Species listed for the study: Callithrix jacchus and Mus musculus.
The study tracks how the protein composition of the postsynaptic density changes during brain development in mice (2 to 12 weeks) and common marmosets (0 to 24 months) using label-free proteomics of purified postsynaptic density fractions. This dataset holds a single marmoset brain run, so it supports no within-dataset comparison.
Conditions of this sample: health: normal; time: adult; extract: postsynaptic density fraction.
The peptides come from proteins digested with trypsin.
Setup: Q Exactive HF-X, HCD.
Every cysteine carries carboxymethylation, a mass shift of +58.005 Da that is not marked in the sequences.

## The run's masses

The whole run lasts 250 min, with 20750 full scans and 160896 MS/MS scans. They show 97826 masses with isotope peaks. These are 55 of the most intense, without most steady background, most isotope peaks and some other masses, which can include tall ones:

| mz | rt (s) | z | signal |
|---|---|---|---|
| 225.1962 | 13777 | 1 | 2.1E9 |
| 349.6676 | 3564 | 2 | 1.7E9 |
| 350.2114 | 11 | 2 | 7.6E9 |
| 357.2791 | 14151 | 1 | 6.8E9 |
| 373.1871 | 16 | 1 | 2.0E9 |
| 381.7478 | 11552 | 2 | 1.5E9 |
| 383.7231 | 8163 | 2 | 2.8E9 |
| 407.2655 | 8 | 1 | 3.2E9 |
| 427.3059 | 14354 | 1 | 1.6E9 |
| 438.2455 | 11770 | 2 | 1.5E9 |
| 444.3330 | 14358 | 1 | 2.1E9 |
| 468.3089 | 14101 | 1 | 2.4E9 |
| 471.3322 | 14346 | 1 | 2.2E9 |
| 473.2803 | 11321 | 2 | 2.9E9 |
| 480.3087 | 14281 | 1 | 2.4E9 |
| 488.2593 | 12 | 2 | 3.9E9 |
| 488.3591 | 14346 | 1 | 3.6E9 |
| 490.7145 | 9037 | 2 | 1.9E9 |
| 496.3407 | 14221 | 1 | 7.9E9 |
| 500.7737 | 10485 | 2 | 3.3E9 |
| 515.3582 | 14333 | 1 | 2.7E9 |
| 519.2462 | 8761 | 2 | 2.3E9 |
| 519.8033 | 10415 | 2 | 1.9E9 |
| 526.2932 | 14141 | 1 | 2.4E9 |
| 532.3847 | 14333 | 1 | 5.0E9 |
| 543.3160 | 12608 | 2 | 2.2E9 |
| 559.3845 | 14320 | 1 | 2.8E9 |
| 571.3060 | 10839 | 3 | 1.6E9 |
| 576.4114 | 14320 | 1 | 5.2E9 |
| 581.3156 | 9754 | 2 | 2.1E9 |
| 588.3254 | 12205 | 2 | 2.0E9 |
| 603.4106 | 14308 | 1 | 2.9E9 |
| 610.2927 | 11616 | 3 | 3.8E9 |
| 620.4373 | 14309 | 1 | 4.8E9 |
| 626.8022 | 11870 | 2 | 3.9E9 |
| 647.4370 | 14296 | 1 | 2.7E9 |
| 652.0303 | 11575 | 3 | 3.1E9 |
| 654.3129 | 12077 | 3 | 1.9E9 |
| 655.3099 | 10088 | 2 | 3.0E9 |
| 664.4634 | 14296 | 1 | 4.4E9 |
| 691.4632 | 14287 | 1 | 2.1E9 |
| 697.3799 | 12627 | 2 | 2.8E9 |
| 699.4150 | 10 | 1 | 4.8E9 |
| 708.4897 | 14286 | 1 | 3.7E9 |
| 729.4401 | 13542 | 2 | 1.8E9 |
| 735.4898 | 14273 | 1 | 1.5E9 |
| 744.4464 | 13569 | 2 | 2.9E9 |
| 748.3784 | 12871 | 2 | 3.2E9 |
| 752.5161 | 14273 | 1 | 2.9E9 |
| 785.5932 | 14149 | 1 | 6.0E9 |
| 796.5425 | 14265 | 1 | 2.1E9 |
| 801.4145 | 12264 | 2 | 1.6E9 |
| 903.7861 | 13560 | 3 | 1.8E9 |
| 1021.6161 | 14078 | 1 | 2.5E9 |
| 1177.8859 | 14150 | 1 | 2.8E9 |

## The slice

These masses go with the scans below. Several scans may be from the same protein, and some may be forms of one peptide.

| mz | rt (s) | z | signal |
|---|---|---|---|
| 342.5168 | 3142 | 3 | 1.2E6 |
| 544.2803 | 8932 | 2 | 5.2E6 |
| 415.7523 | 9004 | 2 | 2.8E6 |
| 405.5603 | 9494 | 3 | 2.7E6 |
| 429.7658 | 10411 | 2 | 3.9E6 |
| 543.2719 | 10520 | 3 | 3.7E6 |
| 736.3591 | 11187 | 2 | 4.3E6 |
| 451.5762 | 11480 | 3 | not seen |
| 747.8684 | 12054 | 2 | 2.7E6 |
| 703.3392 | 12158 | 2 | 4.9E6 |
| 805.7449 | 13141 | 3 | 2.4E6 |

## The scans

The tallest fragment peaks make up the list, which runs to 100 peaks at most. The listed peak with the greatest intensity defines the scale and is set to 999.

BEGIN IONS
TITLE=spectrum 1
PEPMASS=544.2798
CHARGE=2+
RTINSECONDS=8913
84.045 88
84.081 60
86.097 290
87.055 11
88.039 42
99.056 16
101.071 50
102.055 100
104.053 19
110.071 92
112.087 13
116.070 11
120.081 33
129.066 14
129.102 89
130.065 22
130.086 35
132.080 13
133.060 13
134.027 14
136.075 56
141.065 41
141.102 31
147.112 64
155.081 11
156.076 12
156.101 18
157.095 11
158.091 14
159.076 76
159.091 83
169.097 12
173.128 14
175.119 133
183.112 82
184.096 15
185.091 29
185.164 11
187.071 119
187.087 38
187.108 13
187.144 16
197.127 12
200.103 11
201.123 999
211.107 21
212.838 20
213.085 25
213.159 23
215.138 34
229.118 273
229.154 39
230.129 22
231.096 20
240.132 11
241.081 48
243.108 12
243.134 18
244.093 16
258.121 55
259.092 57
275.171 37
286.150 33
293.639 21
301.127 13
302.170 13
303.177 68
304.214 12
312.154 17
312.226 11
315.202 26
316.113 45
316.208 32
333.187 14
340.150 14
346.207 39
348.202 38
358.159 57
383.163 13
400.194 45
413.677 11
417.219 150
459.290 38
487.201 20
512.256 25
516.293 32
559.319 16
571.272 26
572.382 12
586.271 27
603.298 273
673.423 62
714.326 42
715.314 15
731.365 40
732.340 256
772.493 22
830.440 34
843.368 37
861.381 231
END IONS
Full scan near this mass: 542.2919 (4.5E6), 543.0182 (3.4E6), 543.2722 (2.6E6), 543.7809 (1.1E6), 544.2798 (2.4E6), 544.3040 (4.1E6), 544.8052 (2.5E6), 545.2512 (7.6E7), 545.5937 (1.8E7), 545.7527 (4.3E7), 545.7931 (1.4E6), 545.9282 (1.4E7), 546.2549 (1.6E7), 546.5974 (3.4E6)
Fragment matches: 175.119 y1 | 731.365 y6 | 830.440 y7 | 258.121 b2 | 158.091 y1-NH3 | 286.150 y2-H2O | 230.129 a2 | 84.045 Imm-E-H2O | 101.071 Imm-Q | 102.055 Imm-E | 112.087 Imm-R-NH3 | 159.091 Imm-W
Top candidate: AWVAQVEER - doubtful, 20%; alternatively DLEQAINQR selected as M+1 - doubtful, 5%
More than one peptide fits the precursor and some of the fragments.
From: Coiled-coil domain containing 177 (CCDC177, A0A2R8M990), if the peptide is right

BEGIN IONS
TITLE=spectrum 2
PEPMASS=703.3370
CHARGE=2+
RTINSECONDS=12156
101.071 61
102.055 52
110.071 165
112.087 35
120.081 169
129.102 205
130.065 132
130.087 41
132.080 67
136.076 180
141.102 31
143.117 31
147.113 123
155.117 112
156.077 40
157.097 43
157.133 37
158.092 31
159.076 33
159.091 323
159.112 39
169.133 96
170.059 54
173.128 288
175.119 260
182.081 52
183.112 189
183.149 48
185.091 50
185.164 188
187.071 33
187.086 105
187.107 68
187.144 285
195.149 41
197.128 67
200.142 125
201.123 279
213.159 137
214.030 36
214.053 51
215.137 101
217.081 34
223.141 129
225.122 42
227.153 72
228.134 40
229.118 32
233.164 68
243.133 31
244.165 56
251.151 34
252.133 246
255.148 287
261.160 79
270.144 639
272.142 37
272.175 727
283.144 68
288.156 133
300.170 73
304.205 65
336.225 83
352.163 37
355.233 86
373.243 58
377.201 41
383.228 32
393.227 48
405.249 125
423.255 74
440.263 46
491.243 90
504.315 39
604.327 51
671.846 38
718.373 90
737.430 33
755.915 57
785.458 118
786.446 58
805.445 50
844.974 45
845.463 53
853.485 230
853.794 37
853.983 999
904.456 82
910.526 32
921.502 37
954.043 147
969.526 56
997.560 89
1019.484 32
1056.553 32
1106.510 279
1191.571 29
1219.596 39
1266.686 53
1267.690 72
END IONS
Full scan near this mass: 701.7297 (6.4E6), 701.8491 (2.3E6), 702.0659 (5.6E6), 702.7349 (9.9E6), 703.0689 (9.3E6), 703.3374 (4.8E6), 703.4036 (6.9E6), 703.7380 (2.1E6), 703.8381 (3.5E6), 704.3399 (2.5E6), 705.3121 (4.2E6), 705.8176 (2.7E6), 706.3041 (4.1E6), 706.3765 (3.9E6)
Fragment matches: 147.113 y1 | 377.201 y3 | 491.243 y4 | 604.327 y5 | 718.373 y6 | 904.456 y7 | 1019.484 y8 | 1106.510 y9 | 1219.596 y10 | 300.170 b2 | 129.102 y1-H2O | 130.087 y1-NH3 | 272.175 a2 | 102.055 Imm-E | 159.091 Imm-W
Top candidate: WISDWNLNTEK - fairly confident, 90%
From: Eukaryotic translation initiation factor 3 subunit M (EIF3M, F7HYX9)

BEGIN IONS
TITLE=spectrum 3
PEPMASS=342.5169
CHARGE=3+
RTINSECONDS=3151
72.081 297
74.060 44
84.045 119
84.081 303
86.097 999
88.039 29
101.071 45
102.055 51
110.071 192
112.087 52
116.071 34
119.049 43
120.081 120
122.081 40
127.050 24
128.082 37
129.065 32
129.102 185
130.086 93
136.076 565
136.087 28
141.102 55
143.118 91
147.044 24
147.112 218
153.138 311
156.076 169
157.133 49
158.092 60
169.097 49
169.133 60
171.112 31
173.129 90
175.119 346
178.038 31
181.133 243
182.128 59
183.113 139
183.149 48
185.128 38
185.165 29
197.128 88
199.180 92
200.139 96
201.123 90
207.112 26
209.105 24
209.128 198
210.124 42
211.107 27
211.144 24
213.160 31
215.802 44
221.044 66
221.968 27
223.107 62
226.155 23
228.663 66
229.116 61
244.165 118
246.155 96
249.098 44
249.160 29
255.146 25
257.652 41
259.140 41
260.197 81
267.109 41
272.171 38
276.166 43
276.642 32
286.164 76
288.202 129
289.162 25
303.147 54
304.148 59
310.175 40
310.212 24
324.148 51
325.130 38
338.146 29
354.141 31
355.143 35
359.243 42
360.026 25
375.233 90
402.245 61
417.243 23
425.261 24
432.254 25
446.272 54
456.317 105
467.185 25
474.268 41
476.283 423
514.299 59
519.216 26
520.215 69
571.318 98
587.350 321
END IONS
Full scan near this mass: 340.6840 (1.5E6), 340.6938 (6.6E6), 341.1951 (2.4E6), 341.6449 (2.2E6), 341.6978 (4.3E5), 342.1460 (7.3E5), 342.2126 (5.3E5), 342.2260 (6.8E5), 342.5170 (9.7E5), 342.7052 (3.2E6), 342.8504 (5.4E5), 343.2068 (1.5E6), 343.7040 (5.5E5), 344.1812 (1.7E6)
Fragment matches: 175.119 y1 | 246.155 y2 | 474.268 y4 | 587.350 y5 | 276.642 b5++ | 158.092 y1-NH3 | 74.060 a1 | 338.146 int(HAE) | 84.045 Imm-E-H2O | 86.097 Imm-L/I | 88.039 Imm-D | 102.055 Imm-E | 110.071 Imm-H | 112.087 Imm-R-NH3
Top candidate: THAELLDAR - tentative, 45%
From: Fanconi anemia group F protein (Fancf, E9Q5Z5, Mus musculus), if the peptide is right

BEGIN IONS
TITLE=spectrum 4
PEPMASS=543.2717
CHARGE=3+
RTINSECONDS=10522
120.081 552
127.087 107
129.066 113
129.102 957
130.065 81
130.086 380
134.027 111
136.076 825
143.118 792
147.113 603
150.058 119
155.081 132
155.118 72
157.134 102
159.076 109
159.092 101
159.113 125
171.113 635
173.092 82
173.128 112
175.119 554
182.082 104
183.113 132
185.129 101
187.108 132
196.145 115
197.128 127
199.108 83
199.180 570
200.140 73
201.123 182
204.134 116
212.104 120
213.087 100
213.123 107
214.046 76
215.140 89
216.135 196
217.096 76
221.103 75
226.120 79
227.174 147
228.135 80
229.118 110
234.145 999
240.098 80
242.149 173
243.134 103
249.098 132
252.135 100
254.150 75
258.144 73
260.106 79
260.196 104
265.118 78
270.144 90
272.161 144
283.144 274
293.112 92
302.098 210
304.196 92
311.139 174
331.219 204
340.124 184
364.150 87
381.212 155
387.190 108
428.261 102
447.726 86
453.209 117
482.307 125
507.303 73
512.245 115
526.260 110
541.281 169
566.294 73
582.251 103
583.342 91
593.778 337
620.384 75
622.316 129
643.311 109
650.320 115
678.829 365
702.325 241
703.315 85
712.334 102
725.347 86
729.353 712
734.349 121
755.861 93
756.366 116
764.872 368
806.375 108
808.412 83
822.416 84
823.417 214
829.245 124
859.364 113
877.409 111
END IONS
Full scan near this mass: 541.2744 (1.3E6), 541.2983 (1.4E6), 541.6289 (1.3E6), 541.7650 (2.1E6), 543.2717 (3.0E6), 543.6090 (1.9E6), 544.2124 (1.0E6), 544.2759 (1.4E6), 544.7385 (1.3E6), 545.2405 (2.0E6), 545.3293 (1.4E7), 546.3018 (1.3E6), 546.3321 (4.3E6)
Fragment matches: 175.119 y1 | 331.219 y2 | 447.726 y7++ | 512.245 y8++ | 593.778 y9++ | 650.320 y10++ | 678.829 y11++ | 729.353 y12++ | 764.872 y13++ | 171.113 b2 | 272.161 b3 | 643.311 y5-NH3 | 806.375 y6-NH3 | 877.409 y7-NH3 | 755.861 y13-H2O++ | 756.366 y13-NH3++ | 254.150 b3-H2O | 143.118 a2 | 364.150 int(YEA) | 136.076 Imm-Y
Top candidate: VATGLYEAYEAERR - confident, 99%
From: Coiled-coil domain containing 177 (CCDC177, A0A2R8M990)

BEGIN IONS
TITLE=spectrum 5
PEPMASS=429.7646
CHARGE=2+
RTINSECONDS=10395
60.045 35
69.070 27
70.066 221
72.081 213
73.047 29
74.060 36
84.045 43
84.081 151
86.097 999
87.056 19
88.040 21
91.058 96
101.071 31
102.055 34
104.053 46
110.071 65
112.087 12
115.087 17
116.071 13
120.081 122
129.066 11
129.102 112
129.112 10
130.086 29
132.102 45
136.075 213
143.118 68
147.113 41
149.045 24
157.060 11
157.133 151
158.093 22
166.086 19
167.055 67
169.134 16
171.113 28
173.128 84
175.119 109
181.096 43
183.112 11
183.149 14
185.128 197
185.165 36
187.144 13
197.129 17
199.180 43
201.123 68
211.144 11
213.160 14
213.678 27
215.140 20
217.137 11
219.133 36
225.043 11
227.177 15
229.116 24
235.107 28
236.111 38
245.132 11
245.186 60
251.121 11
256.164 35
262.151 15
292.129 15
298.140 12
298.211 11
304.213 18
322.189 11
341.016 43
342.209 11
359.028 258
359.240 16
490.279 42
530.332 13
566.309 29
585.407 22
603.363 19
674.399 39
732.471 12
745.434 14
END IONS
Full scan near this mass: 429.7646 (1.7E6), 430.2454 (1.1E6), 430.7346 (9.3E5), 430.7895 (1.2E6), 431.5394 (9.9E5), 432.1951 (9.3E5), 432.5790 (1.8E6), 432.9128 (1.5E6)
Fragment matches: 175.119 y1 | 359.240 y3 | 490.279 y4 | 603.363 y5 | 674.399 y6 | 745.434 y7 | 185.128 b2 | 256.164 b3 | 158.093 y1-NH3 | 342.209 y3-NH3 | 157.133 a2 | 86.097 Imm-L/I | 104.053 Imm-M | 112.087 Imm-R-NH3 | 129.112 Imm-R
Top candidate: IAALMLAR - confident, 99%
From: Coiled-coil domain containing 177 (CCDC177, A0A2R8M990)

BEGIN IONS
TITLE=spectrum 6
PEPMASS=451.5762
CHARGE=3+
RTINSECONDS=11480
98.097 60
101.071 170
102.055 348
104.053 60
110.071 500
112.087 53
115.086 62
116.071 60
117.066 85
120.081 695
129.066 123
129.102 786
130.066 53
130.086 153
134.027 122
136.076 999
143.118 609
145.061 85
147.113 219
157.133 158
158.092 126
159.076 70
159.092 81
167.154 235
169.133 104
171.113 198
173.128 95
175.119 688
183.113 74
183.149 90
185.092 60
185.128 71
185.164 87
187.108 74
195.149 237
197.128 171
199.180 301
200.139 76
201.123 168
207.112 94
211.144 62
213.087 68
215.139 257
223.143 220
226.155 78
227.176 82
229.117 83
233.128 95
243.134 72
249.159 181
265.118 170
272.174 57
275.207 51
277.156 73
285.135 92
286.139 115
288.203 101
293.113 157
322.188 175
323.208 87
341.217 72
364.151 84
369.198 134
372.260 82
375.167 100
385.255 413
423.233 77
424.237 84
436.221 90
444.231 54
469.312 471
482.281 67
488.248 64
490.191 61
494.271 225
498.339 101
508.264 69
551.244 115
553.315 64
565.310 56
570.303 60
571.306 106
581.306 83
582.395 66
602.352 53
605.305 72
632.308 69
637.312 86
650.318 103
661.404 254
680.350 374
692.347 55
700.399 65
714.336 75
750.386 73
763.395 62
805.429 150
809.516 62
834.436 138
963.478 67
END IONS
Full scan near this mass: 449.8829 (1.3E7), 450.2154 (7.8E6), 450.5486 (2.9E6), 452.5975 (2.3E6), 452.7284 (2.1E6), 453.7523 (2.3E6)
Fragment matches: 147.113 y1 | 275.207 y2 | 436.221 y3 | 551.244 y4 | 650.318 y5 | 763.395 y6 | 834.436 y7 | 963.478 y8 | 227.176 b2 | 129.102 y1-H2O | 130.086 y1-NH3 | 632.308 y5-H2O | 199.180 a2 | 102.055 Imm-E | 136.076 Imm-Y
Top candidate: LLYEALVDCKK - confident, 99%
From: Eukaryotic translation initiation factor 3 subunit M (EIF3M, F7HYX9)

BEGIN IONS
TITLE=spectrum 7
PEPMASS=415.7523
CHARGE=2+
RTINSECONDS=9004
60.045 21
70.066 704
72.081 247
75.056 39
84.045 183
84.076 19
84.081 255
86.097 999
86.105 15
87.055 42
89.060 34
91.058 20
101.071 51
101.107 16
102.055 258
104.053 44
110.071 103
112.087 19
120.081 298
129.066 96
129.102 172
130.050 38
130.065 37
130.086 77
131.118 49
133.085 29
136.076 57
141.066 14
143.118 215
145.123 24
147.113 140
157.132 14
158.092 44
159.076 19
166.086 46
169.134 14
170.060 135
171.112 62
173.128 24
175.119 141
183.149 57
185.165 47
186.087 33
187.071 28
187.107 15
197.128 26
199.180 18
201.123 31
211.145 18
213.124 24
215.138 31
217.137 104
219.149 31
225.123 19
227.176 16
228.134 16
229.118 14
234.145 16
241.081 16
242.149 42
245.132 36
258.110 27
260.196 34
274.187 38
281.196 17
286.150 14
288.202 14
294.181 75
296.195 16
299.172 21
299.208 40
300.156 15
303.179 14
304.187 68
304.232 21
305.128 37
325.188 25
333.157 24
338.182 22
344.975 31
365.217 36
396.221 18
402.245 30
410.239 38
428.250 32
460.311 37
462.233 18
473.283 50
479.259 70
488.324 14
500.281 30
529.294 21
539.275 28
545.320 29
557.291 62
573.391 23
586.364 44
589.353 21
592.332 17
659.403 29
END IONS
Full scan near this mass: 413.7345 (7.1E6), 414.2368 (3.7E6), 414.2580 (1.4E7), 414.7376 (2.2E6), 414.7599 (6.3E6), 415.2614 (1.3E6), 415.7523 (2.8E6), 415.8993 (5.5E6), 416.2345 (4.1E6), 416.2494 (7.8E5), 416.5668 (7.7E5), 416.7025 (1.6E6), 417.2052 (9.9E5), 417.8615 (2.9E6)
Fragment matches: none
Top candidate: no reliable match
Several fragments fit a peptide of similar m/z: KAVEEPLNAFK/3 at m/z 415.90, with 147.113 y1 | 294.181 y2 | 299.208 b3 | 365.217 y3 | 428.250 b4 | 479.259 y4 | 557.291 b5

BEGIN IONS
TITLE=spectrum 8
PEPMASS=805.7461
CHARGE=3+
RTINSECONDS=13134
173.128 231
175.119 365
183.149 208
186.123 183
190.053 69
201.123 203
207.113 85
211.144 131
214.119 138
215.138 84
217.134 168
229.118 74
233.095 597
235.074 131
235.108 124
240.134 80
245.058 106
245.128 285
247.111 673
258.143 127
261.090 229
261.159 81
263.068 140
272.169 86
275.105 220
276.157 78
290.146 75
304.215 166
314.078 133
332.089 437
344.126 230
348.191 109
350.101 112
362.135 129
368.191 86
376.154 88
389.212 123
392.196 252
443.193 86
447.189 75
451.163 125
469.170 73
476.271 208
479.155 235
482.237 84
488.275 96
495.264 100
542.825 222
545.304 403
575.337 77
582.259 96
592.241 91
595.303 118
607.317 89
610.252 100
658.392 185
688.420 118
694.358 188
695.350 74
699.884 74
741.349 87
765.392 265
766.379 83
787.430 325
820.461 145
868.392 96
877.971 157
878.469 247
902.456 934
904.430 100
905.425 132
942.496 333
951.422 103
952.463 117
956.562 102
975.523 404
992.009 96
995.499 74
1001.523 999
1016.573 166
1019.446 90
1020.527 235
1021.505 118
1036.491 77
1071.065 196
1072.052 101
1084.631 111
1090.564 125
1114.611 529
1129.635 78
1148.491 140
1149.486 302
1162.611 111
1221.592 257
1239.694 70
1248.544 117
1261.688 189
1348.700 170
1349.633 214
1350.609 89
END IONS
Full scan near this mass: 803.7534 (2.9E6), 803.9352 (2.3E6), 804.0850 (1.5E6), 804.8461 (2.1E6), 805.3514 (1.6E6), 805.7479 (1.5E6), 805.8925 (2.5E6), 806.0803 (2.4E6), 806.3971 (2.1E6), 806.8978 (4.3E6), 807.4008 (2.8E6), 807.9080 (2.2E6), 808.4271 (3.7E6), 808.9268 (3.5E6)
Fragment matches: 175.119 y1 | 1084.631 y9 | 542.825 y9++ | 699.884 y12++ | 820.461 y14++ | 877.971 y15++ | 942.496 y16++ | 1020.527 y18++ | 1071.065 y19++ | 275.105 b2 | 376.154 b3 | 186.123 y3-H2O++ | 247.111 a2 | 878.469 y15++ 13C
Top candidate: CLTGVEDQLQADVRPTLETLR - fairly confident, 90%
From: Phospholipid-transporting ATPase (ATP9A, U3BDB5)

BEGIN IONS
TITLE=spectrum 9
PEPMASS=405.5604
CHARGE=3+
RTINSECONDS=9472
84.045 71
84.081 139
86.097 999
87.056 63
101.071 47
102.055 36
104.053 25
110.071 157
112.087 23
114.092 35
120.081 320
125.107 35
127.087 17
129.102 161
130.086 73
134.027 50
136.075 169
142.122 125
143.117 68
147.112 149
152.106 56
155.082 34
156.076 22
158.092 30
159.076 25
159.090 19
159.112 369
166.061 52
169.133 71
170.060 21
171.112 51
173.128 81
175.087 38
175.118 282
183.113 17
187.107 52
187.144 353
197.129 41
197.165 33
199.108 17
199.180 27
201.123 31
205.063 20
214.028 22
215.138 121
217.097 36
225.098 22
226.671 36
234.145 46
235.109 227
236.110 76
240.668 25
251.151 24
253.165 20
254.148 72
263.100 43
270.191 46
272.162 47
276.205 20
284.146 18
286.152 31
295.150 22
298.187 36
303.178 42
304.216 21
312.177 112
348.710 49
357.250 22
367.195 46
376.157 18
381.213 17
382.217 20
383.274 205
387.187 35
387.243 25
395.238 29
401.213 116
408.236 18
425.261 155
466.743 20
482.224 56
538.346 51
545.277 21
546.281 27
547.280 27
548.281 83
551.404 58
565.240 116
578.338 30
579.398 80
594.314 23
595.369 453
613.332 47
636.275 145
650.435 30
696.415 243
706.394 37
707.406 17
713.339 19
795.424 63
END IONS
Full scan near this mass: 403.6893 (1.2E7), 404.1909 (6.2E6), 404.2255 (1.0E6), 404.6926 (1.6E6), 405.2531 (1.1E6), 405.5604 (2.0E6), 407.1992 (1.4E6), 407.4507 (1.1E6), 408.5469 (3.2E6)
Fragment matches: 175.118 y1 | 303.178 y2 | 565.240 y4 | 636.275 y5 | 270.191 b2 | 383.274 b3 | 240.668 b4++ | 579.398 b5 | 650.435 b6 | 158.092 y1-NH3 | 286.152 y2-NH3 | 253.165 b2-NH3 | 127.087 b2-NH3++ | 551.404 a5 | 84.045 Imm-Q-NH3 | 86.097 Imm-L/I | 101.071 Imm-Q | 112.087 Imm-R-NH3
Top candidate: LRLPVACTQR - confident, 99%
From: Phospholipid-transporting ATPase (ATP9A, U3BDB5)

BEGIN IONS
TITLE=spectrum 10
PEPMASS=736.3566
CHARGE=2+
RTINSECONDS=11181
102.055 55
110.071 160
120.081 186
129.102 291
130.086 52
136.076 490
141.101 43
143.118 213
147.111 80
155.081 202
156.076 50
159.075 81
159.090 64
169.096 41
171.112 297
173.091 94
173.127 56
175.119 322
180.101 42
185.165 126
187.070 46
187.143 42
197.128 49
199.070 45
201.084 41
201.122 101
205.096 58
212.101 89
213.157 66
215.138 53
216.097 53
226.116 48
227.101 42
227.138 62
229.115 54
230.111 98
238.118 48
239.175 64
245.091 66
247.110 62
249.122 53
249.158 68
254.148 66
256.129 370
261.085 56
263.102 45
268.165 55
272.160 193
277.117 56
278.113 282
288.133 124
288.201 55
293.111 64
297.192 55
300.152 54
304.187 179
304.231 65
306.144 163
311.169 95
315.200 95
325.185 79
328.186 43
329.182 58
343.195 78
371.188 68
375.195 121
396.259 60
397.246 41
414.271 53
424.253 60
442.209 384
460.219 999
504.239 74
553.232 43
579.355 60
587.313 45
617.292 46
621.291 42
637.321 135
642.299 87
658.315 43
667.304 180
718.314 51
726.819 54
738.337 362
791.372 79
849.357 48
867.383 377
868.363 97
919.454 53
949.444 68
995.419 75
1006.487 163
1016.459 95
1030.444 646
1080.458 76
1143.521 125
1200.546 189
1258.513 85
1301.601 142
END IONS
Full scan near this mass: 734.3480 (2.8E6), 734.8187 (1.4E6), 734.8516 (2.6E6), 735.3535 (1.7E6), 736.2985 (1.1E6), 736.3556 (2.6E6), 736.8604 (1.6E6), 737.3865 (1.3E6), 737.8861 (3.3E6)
Against scan 4, the neutral mass is about 156.09 Da lighter. The peaks in common include that scan's b2, b3 and y1.
Fragment matches: 175.119 y1 | 375.195 y3 | 504.239 y4 | 667.304 y5 | 738.337 y6 | 867.383 y7 | 1030.444 y8 | 1143.521 y9 | 1200.546 y10 | 1301.601 y11 | 171.112 b2 | 272.160 b3 | 329.182 b4 | 642.299 y11-H2O++ | 254.148 b3-H2O | 311.169 b4-H2O | 424.253 b5-H2O | 587.313 b6-H2O | 143.118 a2 | 212.101 int(ATG-H2O) | 230.111 int(ATG) | 343.195 int(ATGL) | 102.055 Imm-E | 136.076 Imm-Y
Top candidate: VATGLYEAYEAER - confident, 99%
From: Coiled-coil domain containing 177 (CCDC177, A0A2R8M990)

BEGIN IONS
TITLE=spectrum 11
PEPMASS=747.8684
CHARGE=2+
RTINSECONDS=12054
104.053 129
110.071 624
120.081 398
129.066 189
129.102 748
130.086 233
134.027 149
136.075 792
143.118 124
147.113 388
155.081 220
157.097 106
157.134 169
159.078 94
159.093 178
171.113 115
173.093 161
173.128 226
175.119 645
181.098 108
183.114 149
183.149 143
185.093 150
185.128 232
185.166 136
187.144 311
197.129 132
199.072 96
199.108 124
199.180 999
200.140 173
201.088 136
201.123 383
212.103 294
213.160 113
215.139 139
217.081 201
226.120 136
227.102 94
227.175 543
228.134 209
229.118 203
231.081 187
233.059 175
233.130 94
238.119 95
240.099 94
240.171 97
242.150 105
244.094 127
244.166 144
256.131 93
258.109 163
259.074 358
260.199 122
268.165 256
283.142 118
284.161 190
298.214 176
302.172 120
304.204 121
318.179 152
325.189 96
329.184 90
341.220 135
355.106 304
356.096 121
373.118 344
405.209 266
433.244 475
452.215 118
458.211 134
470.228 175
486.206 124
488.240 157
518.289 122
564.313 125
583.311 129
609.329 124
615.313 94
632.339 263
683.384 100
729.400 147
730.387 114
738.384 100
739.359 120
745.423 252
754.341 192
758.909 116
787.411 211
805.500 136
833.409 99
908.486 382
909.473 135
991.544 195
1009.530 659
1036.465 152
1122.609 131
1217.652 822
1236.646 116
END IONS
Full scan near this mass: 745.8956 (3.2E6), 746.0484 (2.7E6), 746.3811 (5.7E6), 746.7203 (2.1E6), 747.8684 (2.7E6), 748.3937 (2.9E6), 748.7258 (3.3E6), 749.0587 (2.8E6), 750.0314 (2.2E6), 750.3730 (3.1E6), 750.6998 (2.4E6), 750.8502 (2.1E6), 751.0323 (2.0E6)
Fragment matches: 147.113 y1 | 318.179 y3 | 405.209 y4 | 518.289 y5 | 632.339 y6 | 745.423 y7 | 908.486 y8 | 1009.530 y9 | 1122.609 y10 | 1236.646 y11 | 259.074 b2 | 373.118 b3 | 486.206 b4 | 129.102 y1-H2O | 130.086 y1-NH3 | 615.313 y6-NH3 | 355.106 b3-H2O | 356.096 b3-NH3 | 134.027 a1 | 231.081 a2 | 739.359 precursor-NH3++ | 325.189 int(PNL) | 329.184 int(NLT) | 341.220 int(LNL) | 136.075 Imm-Y
Top candidate: CPNLTYLNLSGNK - confident, 99%
From: Acidic leucine-rich nuclear phosphoprotein 32 family member E (Anp32e, P97822, Mus musculus)

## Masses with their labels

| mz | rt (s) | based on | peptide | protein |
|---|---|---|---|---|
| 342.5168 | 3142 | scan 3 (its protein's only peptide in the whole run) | THAELLDAR (only a guess) | Fancf, if the peptide is right (rests on one peptide) |
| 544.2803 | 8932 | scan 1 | AWVAQVEER (only a guess) | CCDC177, if the peptide is right |
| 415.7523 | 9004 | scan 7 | not assigned | - |
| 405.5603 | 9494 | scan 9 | LRLPVACTQR | ATP9A |
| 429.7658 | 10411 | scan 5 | IAALMLAR | CCDC177 |
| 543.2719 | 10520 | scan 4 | VATGLYEAYEAERR | CCDC177 |
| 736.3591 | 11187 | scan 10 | VATGLYEAYEAER | CCDC177 |
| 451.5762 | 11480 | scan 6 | LLYEALVDCKK | EIF3M |
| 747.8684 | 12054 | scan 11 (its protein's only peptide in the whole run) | CPNLTYLNLSGNK | Anp32e (rests on one peptide) |
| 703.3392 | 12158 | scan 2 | WISDWNLNTEK | EIF3M |
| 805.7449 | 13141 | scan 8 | CLTGVEDQLQADVRPTLETLR | ATP9A |

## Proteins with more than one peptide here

- Scans 2 and 6: 2 peptides of Eukaryotic translation initiation factor 3 subunit M (EIF3M, F7HYX9). These scans cover residues 172-182 and 189-199 of its 396 residues.
- Scans 4, 5 and 10: 3 peptides of Coiled-coil domain containing 177 (CCDC177, A0A2R8M990). These scans cover residues 129-142 and 338-345 of its 704 residues. Scan 1 may belong here too.
- Scans 8 and 9: 2 peptides of Phospholipid-transporting ATPase (ATP9A, U3BDB5). These scans cover residues 200-209 and 647-667 of its 1047 residues.